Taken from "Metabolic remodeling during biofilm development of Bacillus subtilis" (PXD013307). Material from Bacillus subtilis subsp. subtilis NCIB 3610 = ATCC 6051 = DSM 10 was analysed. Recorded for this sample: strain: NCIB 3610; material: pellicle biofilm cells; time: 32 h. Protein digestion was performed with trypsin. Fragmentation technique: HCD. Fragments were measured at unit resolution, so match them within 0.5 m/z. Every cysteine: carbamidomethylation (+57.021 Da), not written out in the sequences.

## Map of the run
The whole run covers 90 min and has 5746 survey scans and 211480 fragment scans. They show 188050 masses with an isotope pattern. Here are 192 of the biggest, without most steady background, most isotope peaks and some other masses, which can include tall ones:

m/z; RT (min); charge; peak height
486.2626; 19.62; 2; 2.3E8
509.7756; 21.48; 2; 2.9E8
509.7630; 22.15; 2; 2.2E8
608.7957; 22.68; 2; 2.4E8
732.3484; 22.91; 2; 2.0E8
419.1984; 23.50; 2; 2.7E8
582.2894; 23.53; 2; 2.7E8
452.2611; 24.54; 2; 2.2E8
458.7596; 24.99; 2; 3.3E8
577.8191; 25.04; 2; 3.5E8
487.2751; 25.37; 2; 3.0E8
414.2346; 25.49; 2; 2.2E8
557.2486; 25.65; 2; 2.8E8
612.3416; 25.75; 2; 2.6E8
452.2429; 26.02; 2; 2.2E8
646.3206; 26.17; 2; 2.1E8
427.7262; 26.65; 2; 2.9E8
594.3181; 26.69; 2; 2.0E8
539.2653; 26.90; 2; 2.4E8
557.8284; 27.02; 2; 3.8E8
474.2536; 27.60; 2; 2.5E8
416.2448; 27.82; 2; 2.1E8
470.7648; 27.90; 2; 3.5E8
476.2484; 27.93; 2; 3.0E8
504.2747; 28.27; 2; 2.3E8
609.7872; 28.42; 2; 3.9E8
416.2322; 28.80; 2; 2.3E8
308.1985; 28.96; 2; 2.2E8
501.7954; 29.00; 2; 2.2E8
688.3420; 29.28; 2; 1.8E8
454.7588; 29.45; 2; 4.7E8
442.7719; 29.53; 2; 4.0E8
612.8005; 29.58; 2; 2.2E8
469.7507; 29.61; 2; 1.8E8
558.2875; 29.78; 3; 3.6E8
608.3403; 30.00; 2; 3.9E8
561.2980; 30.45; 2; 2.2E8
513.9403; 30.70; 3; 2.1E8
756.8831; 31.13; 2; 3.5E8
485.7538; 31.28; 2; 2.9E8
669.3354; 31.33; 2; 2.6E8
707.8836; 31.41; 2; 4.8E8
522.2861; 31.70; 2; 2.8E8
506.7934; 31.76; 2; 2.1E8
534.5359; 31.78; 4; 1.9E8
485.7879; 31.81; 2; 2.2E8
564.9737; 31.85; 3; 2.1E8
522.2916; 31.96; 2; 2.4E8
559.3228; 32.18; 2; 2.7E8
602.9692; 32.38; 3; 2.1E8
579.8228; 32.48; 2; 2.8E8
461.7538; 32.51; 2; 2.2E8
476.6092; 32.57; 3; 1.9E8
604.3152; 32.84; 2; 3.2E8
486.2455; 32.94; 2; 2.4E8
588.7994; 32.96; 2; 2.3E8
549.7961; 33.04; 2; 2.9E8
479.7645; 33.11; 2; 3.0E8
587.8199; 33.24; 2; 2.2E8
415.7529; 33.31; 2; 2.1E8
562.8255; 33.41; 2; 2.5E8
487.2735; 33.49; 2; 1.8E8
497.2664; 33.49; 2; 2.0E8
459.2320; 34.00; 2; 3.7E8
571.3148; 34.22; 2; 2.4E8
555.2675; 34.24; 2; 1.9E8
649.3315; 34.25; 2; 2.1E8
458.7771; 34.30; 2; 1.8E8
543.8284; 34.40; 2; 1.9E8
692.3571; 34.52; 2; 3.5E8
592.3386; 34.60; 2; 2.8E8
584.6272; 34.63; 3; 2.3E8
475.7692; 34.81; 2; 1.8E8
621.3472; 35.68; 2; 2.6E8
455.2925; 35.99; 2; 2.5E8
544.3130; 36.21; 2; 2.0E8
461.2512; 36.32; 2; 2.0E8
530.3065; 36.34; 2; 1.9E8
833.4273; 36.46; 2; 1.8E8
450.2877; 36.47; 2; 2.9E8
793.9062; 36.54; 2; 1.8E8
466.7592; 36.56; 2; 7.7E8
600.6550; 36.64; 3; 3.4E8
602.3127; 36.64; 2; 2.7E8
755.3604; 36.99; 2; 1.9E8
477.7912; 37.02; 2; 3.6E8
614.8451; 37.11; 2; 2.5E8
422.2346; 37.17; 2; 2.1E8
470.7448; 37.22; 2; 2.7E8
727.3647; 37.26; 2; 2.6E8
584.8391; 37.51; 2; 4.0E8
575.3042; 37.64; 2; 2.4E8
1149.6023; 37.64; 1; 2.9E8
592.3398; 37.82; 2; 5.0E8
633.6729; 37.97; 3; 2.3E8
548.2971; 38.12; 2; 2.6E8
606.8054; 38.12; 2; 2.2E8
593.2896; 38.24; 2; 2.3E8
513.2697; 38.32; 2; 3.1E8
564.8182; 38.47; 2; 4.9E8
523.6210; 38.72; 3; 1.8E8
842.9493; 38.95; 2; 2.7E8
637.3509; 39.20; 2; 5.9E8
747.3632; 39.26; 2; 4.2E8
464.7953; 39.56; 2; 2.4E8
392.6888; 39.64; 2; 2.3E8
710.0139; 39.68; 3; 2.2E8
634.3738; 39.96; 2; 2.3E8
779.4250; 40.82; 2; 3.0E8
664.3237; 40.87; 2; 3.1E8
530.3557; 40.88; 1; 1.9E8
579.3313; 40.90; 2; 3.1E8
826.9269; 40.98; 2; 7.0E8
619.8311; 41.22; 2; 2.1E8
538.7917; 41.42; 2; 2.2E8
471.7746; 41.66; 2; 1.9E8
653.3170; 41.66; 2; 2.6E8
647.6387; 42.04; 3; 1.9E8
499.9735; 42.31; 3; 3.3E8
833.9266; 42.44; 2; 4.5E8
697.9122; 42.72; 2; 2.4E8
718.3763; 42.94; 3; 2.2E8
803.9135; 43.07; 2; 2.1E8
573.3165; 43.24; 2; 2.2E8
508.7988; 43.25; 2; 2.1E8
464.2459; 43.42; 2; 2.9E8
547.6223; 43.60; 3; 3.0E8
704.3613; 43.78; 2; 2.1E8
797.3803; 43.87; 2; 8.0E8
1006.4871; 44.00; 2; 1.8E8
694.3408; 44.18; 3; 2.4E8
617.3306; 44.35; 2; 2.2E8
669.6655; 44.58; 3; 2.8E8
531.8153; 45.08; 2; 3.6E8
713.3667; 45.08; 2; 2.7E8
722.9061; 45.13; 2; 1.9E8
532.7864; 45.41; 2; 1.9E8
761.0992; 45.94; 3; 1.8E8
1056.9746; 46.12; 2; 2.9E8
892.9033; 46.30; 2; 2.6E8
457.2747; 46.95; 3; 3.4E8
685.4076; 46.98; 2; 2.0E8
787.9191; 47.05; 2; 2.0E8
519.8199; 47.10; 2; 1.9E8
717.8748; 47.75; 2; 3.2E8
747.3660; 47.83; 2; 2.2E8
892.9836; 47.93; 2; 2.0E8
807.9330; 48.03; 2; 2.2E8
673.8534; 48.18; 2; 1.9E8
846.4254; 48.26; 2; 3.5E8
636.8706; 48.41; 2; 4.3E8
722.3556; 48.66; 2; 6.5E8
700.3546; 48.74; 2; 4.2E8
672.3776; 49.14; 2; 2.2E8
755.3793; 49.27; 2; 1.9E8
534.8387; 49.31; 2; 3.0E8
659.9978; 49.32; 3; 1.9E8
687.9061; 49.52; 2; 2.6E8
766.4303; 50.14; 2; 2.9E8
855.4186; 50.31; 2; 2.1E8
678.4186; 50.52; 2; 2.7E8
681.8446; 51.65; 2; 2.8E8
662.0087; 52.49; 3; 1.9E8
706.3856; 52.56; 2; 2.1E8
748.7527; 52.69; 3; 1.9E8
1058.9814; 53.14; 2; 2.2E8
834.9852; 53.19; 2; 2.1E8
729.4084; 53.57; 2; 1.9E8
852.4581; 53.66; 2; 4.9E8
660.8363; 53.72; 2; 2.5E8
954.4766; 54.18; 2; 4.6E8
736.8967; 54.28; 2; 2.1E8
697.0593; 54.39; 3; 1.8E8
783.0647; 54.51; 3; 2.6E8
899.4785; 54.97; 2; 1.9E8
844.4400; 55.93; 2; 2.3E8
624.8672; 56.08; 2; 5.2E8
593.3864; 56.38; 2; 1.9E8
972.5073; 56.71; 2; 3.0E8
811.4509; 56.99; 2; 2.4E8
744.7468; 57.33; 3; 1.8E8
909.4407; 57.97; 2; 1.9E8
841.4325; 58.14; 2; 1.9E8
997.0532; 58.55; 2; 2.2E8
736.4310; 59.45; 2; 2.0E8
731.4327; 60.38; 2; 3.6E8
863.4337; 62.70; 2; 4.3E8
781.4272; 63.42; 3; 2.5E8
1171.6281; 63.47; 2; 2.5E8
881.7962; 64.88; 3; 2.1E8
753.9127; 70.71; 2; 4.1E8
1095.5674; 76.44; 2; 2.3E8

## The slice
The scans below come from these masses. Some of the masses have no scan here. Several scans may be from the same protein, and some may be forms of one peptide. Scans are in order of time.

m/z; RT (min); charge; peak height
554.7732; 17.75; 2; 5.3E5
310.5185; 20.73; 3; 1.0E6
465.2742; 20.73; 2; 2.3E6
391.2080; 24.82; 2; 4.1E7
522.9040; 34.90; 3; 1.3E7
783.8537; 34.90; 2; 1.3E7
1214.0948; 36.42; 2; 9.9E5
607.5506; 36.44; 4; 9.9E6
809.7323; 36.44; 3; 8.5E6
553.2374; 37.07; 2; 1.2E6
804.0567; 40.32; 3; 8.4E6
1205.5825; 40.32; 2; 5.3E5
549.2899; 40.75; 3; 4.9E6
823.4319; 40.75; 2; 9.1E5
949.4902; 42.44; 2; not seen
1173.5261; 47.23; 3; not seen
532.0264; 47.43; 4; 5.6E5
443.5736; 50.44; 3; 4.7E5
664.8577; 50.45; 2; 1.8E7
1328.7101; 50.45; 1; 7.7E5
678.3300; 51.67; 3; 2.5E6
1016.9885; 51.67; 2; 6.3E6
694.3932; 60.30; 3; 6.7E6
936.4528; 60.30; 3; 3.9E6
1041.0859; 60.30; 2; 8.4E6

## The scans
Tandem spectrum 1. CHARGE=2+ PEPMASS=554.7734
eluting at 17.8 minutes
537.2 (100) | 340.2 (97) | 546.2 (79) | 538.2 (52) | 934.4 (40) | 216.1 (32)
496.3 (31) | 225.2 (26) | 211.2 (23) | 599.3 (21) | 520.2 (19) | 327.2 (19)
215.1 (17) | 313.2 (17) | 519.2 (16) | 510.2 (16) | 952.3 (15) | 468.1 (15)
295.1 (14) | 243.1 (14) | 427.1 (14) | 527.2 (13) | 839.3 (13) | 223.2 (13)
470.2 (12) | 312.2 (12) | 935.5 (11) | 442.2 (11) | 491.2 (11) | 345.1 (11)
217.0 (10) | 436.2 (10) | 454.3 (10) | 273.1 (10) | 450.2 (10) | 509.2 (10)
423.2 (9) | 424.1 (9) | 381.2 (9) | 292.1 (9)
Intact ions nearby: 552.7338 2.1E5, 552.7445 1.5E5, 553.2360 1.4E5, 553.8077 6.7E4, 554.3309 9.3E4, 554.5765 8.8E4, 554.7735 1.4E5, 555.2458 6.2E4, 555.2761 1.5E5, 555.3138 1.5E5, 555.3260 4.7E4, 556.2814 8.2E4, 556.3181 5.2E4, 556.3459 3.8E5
Rank 1: RLAEEYGDR, probability 99%
Marked peaks:
| m/z | ion |
|---|---|
| 313.2 | a3 |
| 442.2 | a4 |
| 470.2 | b4 |
| 510.2 | y4 |
| 599.3 | b5 |
| 839.3 | y7 |
| 934.4 | b8 |
| 935.5 | b8 isotope |
| 952.3 | y8 |

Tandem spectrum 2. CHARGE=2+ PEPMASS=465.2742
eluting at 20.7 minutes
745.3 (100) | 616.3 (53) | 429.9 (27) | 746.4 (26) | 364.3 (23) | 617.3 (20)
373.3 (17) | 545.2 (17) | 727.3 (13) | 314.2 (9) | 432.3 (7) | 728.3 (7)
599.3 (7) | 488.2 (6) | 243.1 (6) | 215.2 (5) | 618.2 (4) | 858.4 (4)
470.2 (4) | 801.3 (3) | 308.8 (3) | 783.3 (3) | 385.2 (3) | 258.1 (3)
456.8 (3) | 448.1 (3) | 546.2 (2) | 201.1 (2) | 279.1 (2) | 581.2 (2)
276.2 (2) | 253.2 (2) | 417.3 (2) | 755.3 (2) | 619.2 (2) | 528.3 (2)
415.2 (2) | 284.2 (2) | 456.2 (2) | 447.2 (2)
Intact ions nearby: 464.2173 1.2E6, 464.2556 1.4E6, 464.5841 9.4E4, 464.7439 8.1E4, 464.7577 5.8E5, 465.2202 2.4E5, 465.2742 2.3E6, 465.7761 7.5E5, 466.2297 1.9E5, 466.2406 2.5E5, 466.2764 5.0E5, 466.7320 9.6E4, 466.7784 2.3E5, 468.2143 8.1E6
Rank 1: ALEALREK, probability 99%
Marked peaks:
| m/z | ion |
|---|---|
| 258.1 | y2-H2O |
| 276.2 | y2 |
| 308.8 | y5++ |
| 314.2 | b3 |
| 364.3 | y6-H2O++ |
| 373.3 | y6++ |
| 385.2 | b4 |
| 429.9 | y7++ |
| 432.3 | y3 |
| 545.2 | y4 |
| 546.2 | y4 isotope |
| 599.3 | y5-NH3 |
| 616.3 | y5 |
| 617.3 | y5 isotope |
| 727.3 | y6-H2O |
| 745.3 | y6 |
| 746.4 | y6 isotope |
| 755.3 | a7 |
| 783.3 | b7 |
| 858.4 | y7 |

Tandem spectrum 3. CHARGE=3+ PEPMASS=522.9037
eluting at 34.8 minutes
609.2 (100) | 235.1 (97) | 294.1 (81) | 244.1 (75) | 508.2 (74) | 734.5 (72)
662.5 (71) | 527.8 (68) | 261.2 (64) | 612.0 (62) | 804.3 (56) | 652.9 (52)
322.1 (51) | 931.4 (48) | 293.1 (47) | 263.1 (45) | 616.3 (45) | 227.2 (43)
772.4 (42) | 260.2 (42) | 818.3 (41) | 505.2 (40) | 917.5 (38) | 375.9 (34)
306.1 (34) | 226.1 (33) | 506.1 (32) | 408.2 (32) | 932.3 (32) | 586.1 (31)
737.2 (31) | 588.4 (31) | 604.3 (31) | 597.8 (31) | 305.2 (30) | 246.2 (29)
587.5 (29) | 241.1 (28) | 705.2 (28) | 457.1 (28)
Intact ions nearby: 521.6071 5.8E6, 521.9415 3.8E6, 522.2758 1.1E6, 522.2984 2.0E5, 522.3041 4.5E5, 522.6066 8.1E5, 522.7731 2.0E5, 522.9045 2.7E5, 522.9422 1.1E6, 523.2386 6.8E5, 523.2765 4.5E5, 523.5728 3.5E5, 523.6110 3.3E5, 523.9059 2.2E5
Rank 1: GHVYEEDGATWFR, probability 99%
Marked peaks:
| m/z | ion |
|---|---|
| 294.1 | b3 |
| 305.2 | y4++ or y2-NH3 |
| 322.1 | y2 |
| 457.1 | b4 |
| 508.2 | y3 |
| 586.1 | b5 |
| 609.2 | y4 |
| 737.2 | y6 |

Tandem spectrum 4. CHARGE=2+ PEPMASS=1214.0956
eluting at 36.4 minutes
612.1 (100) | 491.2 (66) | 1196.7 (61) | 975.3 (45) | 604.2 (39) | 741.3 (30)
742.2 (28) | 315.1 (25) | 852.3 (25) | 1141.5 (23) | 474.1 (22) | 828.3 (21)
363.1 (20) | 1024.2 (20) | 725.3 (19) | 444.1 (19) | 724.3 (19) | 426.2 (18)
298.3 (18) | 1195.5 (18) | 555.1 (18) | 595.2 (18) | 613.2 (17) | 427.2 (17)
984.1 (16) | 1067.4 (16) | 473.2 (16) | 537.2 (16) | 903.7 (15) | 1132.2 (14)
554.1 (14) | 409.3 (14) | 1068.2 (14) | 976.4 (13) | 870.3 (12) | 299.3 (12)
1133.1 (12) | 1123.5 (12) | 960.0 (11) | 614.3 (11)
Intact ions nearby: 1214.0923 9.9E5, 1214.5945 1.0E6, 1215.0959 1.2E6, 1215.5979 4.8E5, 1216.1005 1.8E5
Rank 1: QGEEQGLKPAADLDFSHIQSEK, probability 99%
Marked peaks:
| m/z | ion |
|---|---|
| 315.1 | b3 |
| 363.1 | y3 |
| 426.2 | b4-H2O |
| 444.1 | b4 |
| 473.2 | y4-H2O |
| 474.1 | y4-NH3 |
| 491.2 | y4 |
| 554.1 | b5-H2O |
| 555.1 | b5-NH3 |
| 604.2 | y5 |
| 612.1 | b6-NH3 |
| 613.2 | b6-NH3 isotope |
| 724.3 | b7-H2O or y6-NH3 |
| 725.3 | b7-NH3 |
| 741.3 | y6 |
| 742.2 | b7 |
| 828.3 | y7 |
| 852.3 | b8-H2O |
| 870.3 | b8 |
| 975.3 | y8 |
| 976.4 | y8 isotope |

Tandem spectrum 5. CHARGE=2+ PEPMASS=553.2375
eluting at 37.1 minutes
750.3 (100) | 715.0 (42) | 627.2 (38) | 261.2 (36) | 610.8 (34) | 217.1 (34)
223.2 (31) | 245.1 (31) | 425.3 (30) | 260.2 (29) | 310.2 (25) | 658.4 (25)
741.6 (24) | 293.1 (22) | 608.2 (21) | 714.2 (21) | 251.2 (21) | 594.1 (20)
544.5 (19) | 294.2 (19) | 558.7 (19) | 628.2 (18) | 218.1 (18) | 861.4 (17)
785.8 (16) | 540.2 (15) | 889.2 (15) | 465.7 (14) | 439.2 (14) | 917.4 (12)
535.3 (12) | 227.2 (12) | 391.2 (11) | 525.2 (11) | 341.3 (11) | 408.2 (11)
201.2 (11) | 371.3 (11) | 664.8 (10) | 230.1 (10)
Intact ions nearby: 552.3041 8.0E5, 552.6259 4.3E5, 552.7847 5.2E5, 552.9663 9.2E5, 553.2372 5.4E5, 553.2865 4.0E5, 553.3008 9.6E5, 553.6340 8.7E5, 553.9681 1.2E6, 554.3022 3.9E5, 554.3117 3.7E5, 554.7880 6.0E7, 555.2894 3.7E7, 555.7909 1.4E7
Rank 1: EDFCPFYK, probability 90%
Marked peaks:
| m/z | ion |
|---|---|
| 217.1 | a2 |
| 245.1 | b2 |
| 293.1 | y2-NH3 |
| 310.2 | y2 |
| 439.2 | y3-H2O |
| 544.5 | parent-H2O++ |
| 714.2 | y5 |
| 861.4 | y6 |

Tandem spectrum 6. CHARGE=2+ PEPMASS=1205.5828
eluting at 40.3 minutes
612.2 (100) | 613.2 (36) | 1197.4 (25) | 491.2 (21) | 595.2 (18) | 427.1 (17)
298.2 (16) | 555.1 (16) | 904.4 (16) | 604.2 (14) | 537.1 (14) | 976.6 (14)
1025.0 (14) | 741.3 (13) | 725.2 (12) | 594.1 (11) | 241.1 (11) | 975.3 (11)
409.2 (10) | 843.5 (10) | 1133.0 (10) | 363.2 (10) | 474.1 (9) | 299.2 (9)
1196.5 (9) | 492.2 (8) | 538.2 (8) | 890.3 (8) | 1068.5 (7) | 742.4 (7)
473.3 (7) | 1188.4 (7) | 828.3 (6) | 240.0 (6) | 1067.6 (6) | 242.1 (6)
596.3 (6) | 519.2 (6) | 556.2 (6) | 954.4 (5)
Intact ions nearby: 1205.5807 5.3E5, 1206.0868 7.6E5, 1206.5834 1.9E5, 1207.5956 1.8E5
Relative to scan 4, the neutral mass is about 17.03 Da lighter. Recurring here: that scan's y3, y4, y5, y6, y7 and y8. Moved by the same mass: scan 4's b3 to 298.2, b4 to 427.1, b7 to 725.2.
Rank 1: (pyro)-QGEEQGLKPAADLDFSHIQSEK, probability 99%
Marked peaks:
| m/z | ion |
|---|---|
| 298.2 | b3 |
| 363.2 | y3 |
| 409.2 | b4-H2O |
| 427.1 | b4 |
| 473.3 | y4-H2O |
| 474.1 | y4-NH3 |
| 491.2 | y4 |
| 492.2 | y4 isotope |
| 537.1 | b5-H2O |
| 555.1 | b5 |
| 556.2 | b5 isotope |
| 594.1 | b6-H2O |
| 595.2 | b6-NH3 |
| 596.3 | b6-NH3 isotope |
| 604.2 | y5 |
| 612.2 | b6 |
| 613.2 | b6 isotope |
| 725.2 | b7 |
| 741.3 | y6 |
| 742.4 | y6 isotope |
| 828.3 | y7 |
| 843.5 | y15++ |
| 975.3 | y8 |
| 1196.5 | parent-H2O++ |

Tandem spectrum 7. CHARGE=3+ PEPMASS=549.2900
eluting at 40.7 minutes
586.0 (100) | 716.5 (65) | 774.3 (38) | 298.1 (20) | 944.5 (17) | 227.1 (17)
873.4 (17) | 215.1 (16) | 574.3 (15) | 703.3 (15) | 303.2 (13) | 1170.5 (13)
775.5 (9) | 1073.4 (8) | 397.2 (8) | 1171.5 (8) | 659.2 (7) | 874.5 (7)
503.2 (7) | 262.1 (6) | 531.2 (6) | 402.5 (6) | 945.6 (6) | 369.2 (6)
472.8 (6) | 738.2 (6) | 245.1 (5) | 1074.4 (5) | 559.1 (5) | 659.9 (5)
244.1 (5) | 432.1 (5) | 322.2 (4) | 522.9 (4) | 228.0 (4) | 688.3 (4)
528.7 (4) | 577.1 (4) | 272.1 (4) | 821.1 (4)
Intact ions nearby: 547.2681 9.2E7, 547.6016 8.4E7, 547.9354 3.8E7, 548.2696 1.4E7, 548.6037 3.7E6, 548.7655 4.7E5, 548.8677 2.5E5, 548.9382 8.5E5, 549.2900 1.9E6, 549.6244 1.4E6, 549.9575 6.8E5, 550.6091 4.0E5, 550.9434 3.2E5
Rank 1: TIGGFPEAVAEAAEKR, probability 99%
Marked peaks:
| m/z | ion |
|---|---|
| 215.1 | b2 |
| 244.1 | a3 |
| 272.1 | b3 |
| 303.2 | y2 |
| 432.1 | y3 |
| 472.8 | y9++ |
| 503.2 | y4 |
| 574.3 | y5 |
| 586.0 | y11++ |
| 659.2 | y12++ |
| 688.3 | y13++ |
| 703.3 | y6 |
| 716.5 | y14++ |
| 774.3 | y7 |
| 775.5 | y7 isotope |
| 873.4 | y8 |
| 874.5 | y8 isotope |
| 944.5 | y9 |
| 945.6 | y9 isotope |
| 1073.4 | y10 |
| 1074.4 | y10 isotope |
| 1170.5 | y11 |
| 1171.5 | y11 isotope |

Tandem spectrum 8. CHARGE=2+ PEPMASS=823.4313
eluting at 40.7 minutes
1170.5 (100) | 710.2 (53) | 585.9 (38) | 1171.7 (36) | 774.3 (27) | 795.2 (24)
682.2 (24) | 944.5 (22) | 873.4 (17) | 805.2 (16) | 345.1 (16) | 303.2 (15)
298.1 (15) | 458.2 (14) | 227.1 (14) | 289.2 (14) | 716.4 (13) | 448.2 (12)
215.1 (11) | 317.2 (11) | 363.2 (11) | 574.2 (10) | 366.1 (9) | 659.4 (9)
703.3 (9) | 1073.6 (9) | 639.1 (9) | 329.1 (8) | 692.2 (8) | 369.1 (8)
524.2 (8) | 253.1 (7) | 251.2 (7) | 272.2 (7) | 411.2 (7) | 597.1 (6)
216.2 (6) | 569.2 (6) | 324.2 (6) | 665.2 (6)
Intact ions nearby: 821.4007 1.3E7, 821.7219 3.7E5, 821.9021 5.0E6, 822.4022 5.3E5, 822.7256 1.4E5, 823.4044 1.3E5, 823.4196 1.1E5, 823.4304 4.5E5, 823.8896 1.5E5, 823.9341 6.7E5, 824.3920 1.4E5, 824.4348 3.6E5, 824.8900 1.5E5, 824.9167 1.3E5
Same neutral mass as scan 7, at another charge and at about the same time. Recurring here: scan 7's y7, y8, y9, y10, y11, y11++, y12++ and y14++.
Rank 1: TIGGFPEAVAEAAEKR, probability 99%
Marked peaks:
| m/z | ion |
|---|---|
| 215.1 | b2 |
| 272.2 | b3 |
| 303.2 | y2 |
| 329.1 | b4 |
| 448.2 | a5 |
| 458.2 | b5-H2O |
| 574.2 | y5 |
| 585.9 | y11++ |
| 659.4 | y12++ |
| 703.3 | y6 |
| 716.4 | y14++ |
| 774.3 | y7 |
| 873.4 | y8 |
| 944.5 | y9 |
| 1073.6 | y10 |
| 1170.5 | y11 |
| 1171.7 | y11 isotope |

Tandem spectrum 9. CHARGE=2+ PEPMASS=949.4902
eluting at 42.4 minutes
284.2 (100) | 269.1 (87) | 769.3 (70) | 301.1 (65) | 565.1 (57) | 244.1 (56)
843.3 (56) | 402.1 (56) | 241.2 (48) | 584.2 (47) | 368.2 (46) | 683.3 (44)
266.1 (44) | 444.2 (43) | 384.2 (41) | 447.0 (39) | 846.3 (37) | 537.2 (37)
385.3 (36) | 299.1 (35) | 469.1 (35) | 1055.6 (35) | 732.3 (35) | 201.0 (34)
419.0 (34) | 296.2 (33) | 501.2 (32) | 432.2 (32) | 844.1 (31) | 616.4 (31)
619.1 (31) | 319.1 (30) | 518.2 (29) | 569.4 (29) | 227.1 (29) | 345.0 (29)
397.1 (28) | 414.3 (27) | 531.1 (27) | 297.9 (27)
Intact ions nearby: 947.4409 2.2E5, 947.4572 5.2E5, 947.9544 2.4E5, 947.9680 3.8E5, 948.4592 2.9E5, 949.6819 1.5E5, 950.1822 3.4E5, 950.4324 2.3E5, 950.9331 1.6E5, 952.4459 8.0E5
Rank 1: KDGTYTYLLPDIAYHK, probability 98%
Marked peaks:
| m/z | ion |
|---|---|
| 227.1 | b2-NH3 |
| 244.1 | b2 |
| 266.1 | y2-H2O |
| 284.2 | y2 |
| 301.1 | b3 |
| 384.2 | b4-H2O |
| 402.1 | b4 |
| 447.0 | y3 |
| 518.2 | y4 |
| 565.1 | b5 |
| 843.3 | y7 |
| 844.1 | y7 isotope |
| 1055.6 | b9 |

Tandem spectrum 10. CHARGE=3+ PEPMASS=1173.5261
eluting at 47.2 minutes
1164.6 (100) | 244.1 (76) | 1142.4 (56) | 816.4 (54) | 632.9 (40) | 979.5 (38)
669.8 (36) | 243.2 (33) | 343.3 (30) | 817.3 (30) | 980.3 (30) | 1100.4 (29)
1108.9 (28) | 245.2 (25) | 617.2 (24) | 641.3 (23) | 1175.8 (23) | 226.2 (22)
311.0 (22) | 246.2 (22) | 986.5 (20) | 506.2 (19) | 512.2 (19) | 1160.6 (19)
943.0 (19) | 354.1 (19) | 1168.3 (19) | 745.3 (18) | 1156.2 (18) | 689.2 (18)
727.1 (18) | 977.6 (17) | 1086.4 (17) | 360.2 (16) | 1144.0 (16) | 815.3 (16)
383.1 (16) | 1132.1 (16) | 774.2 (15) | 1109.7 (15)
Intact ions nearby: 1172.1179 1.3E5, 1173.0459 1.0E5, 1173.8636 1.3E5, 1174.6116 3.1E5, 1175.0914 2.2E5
Rank 1: SADTHM(ox)DFDLDLAVSTSNENPVYYAQYAHAR selected as M+1, probability 30%; or SADTHM(ox)DFDLDLAVSTSN(deam)ENPVYYAQYAHAR, probability 30%; or SADTHM(ox)DFDLDLAVSTSNEN(deam)PVYYAQYAHAR, probability 25%
Deamidation and a 13C precursor both add about 1 Da.
Marked peaks (top candidate):
| m/z | ion |
|---|---|
| 383.1 | y3 |
| 512.2 | b5 |
| 617.2 | y5 |
| 632.9 | b11++ |
| 641.3 | b6-H2O |
| 669.8 | y11++ |
| 689.2 | b12++ |
| 727.1 | y12++ |
| 745.3 | y6 |
| 774.2 | b7 |
| 816.4 | y7 |
| 817.3 | y7 isotope |
| 979.5 | y8 |
| 980.3 | y8 isotope |
| 1142.4 | y9 |

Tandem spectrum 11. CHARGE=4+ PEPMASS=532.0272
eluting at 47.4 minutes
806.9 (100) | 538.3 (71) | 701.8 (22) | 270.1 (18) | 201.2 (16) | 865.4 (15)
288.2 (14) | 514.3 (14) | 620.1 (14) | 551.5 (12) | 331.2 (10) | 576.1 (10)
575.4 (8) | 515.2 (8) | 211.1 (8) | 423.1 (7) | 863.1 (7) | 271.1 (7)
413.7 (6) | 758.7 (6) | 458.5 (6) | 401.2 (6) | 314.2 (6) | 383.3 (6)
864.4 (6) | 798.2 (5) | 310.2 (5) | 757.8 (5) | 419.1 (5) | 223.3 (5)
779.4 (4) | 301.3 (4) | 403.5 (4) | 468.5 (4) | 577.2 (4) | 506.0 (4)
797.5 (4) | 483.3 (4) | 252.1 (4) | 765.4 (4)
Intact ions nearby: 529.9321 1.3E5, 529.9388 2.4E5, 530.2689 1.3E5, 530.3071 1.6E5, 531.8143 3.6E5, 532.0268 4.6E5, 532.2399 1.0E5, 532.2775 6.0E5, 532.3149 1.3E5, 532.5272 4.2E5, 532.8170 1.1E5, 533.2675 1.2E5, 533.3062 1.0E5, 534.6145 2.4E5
Rank 1: LSSLLPLYHWAGPDEDRR, probability 99%
Marked peaks:
| m/z | ion |
|---|---|
| 201.2 | b2 |
| 270.1 | b3-H2O |
| 288.2 | b3 |
| 314.2 | y2-NH3 |
| 331.2 | y2 |
| 383.3 | b4-H2O |
| 401.2 | b4 |
| 514.3 | b5 |
| 538.3 | y13+++ |
| 551.5 | y9++ |
| 575.4 | y4 |
| 576.1 | y14+++ |
| 620.1 | y10++ |
| 701.8 | y11++ |
| 757.8 | y12++ |
| 806.9 | y13++ |
| 863.1 | y14++ |

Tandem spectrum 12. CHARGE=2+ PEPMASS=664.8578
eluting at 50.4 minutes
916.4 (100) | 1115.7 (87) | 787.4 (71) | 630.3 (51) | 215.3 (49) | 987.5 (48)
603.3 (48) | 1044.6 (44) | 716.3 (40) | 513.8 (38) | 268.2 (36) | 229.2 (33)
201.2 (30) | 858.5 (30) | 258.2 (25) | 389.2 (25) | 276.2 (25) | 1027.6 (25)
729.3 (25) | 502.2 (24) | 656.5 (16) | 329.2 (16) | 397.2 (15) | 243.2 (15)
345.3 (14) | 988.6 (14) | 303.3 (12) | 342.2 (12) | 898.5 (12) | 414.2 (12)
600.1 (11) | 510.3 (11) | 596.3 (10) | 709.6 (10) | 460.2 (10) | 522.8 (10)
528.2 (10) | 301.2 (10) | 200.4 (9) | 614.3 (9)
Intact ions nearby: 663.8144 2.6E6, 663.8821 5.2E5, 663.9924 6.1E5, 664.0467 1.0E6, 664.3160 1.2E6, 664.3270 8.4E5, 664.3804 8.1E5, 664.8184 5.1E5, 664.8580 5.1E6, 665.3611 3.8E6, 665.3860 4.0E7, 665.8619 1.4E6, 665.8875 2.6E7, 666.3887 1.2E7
Rank 1: DLIEEVGLDAVR, probability 99%
Marked peaks:
| m/z | ion |
|---|---|
| 201.2 | a2 |
| 229.2 | b2 |
| 342.2 | b3 |
| 345.3 | y3 |
| 460.2 | y4 |
| 600.1 | b5 |
| 630.3 | y6 |
| 729.3 | y7 |
| 858.5 | y8 |
| 987.5 | y9 |
| 988.6 | y9 isotope |
| 1027.6 | a10 |

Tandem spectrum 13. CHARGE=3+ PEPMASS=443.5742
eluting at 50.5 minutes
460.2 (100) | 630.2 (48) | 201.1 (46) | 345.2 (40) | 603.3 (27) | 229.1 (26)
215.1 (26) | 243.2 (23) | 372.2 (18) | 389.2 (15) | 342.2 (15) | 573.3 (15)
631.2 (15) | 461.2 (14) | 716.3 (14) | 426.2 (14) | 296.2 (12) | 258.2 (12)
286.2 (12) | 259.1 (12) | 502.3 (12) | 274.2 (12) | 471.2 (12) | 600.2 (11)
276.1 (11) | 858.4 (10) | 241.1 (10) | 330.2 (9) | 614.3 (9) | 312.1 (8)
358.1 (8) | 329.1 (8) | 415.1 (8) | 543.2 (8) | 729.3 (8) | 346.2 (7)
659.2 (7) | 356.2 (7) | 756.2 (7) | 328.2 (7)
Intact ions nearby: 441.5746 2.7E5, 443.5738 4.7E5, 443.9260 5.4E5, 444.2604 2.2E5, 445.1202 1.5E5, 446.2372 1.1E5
Same neutral mass as scan 12, at another charge and at about the same time. Recurring here: that scan's b2, b3, b5, y3, y4, y6, y7 and y8.
Rank 1: DLIEEVGLDAVR, probability 99%
Marked peaks:
| m/z | ion |
|---|---|
| 201.1 | a2 |
| 229.1 | b2 |
| 274.2 | y2 |
| 328.2 | y3-NH3 |
| 342.2 | b3 |
| 345.2 | y3 |
| 356.2 | y7-H2O++ |
| 426.2 | b8-H2O++ |
| 460.2 | y4 |
| 461.2 | y4 isotope |
| 471.2 | b4 |
| 573.3 | y5 |
| 600.2 | b5 |
| 630.2 | y6 |
| 631.2 | y6 isotope |
| 729.3 | y7 |
| 756.2 | b7 |
| 858.4 | y8 |

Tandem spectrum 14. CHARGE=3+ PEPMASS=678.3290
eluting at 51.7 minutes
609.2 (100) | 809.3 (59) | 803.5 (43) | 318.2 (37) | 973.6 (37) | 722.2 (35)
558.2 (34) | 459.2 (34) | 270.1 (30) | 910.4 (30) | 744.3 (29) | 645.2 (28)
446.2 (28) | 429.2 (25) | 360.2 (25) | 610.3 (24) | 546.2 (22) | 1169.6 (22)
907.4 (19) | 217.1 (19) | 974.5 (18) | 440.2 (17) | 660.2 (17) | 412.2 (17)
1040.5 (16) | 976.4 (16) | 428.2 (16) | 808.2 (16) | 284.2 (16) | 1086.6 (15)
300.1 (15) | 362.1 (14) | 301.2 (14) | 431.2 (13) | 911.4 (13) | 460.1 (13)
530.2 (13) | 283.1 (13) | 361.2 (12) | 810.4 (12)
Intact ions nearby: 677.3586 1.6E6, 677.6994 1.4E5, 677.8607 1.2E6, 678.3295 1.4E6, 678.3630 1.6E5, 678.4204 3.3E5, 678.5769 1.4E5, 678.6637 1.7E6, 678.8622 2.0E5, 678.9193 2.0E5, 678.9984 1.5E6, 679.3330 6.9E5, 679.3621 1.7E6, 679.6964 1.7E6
Rank 1: VPFDVWYSETSLYQNGK, probability 99%
Marked peaks:
| m/z | ion |
|---|---|
| 300.1 | y3-H2O |
| 318.2 | y3 |
| 428.2 | y4-H2O |
| 429.2 | y4-NH3 |
| 446.2 | y4 |
| 459.2 | b4 |
| 460.1 | b4 isotope |
| 530.2 | a5 |
| 558.2 | b5 |
| 609.2 | y5 |
| 610.3 | y5 isotope |
| 645.2 | y11++ |
| 722.2 | y6 |
| 744.3 | b6 |
| 809.3 | y7 |
| 810.4 | y7 isotope |
| 907.4 | b7 |
| 910.4 | y8 |
| 911.4 | y8 isotope |
| 976.4 | b8-H2O |

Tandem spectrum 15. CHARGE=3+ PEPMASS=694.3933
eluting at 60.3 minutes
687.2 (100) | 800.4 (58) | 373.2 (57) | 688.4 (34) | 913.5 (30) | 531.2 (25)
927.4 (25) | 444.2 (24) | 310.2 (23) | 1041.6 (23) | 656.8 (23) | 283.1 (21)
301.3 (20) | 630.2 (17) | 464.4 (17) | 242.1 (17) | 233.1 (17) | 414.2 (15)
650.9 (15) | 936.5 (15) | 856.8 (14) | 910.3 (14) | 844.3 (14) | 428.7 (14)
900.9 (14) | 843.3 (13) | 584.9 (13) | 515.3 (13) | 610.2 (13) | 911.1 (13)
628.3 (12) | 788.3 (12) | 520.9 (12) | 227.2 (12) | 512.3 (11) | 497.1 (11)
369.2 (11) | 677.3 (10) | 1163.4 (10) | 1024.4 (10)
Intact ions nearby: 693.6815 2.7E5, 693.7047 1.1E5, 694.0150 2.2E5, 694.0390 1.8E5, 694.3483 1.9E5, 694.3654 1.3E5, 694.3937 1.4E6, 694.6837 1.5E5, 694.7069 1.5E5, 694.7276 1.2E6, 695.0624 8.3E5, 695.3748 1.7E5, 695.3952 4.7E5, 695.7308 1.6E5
Rank 1: ATQITLNNALQLIGVSAPEK, probability 99%
Marked peaks:
| m/z | ion |
|---|---|
| 283.1 | b3-H2O |
| 373.2 | y3 |
| 414.2 | b4 |
| 428.7 | b8++ |
| 444.2 | y4 |
| 464.4 | b9++ |
| 515.3 | b5 |
| 520.9 | b10++ |
| 531.2 | y5 |
| 584.9 | b11++ |
| 628.3 | b6 |
| 630.2 | y6 |
| 687.2 | y7 |
| 688.4 | y7 isotope |
| 800.4 | y8 |
| 913.5 | y9 |
| 927.4 | b9 |
| 1041.6 | y10 |

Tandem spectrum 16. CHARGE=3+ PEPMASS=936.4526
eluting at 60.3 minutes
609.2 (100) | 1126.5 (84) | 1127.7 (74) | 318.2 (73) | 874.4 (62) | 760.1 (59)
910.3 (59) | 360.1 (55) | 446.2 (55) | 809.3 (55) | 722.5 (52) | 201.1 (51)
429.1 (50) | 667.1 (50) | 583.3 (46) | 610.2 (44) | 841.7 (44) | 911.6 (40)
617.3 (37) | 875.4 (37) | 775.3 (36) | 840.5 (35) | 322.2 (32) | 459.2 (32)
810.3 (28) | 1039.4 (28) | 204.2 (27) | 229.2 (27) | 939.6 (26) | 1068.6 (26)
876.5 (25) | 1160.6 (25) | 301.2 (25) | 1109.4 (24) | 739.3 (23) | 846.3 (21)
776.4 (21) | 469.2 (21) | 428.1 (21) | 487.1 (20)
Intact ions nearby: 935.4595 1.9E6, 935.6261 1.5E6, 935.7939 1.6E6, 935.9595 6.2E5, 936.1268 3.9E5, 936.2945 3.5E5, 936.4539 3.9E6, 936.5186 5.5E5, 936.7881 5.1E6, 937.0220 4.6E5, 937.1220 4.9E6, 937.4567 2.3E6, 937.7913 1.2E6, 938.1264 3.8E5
Relative to scan 14, the neutral mass is about 774.37 Da heavier. Recurring here: that scan's y3, y4, y5, y6, y7 and y8.
Rank 1: DLENFRVPFDVWYSETSLYQNGK, probability 99%
Marked peaks:
| m/z | ion |
|---|---|
| 201.1 | a2 |
| 204.2 | y2 |
| 229.2 | b2 |
| 318.2 | y3 |
| 428.1 | y4-H2O |
| 446.2 | y4 |
| 609.2 | y5 |
| 610.2 | y5 isotope |
| 617.3 | b10++ |
| 667.1 | b11++ |
| 722.5 | y6 |
| 760.1 | b12++ |
| 775.3 | b6 |
| 776.4 | b6 isotope |
| 809.3 | y7 |
| 810.3 | y7 isotope |
| 841.7 | b13++ |
| 846.3 | a7 |
| 874.4 | b7 |
| 875.4 | b7 isotope |
| 910.3 | y8 |
| 1039.4 | y9 |
| 1109.4 | y10-NH3 |
| 1126.5 | y10 |

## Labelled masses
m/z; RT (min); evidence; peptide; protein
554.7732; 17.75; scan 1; RLAEEYGDR; argS
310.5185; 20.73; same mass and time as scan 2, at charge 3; ALEALREK; argS
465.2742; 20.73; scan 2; ALEALREK; argS
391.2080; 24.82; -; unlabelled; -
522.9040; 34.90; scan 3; GHVYEEDGATWFR; argS
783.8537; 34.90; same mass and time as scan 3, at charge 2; GHVYEEDGATWFR; argS
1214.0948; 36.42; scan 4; QGEEQGLKPAADLDFSHIQSEK; argS
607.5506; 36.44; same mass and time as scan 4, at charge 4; QGEEQGLKPAADLDFSHIQSEK; argS
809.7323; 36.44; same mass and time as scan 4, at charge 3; QGEEQGLKPAADLDFSHIQSEK; argS
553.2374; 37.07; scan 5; EDFCPFYK; iolH
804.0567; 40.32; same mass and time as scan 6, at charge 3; (pyro)-QGEEQGLKPAADLDFSHIQSEK; argS
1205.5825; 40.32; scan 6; (pyro)-QGEEQGLKPAADLDFSHIQSEK; argS
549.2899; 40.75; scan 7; TIGGFPEAVAEAAEKR; argS
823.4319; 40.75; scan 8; TIGGFPEAVAEAAEKR; argS
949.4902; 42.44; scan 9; KDGTYTYLLPDIAYHK; argS
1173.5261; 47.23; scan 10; SADTHM(ox)DFDLDLAVSTSNENPVYYAQYAHAR selected as M+1 (uncertain); argS
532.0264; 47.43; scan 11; LSSLLPLYHWAGPDEDRR; iolH
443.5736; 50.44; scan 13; DLIEEVGLDAVR; argS
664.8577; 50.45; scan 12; DLIEEVGLDAVR; argS
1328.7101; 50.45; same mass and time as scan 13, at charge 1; DLIEEVGLDAVR; argS
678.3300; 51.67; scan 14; VPFDVWYSETSLYQNGK; argS
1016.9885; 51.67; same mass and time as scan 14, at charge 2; VPFDVWYSETSLYQNGK; argS
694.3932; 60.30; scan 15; ATQITLNNALQLIGVSAPEK; argS
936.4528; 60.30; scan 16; DLENFRVPFDVWYSETSLYQNGK; argS
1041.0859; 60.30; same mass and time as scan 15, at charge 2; ATQITLNNALQLIGVSAPEK; argS

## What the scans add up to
- Scans 1, 2, 3, 4, 6, 7, 8, 9, 10, 12, 13, 14, 15 and 16: 11 peptides of Arginine--tRNA ligase (argS, P46906). These scans cover residues 213-221, 249-271, 275-295, 310-325, 395-406, 413-443, 450-471, 478-493 and 536-555 of its 556 residues.
- Scans 5 and 11: 2 peptides of Protein IolH (iolH, P42418). These scans cover residues 37-44 and 67-84 of its 289 residues.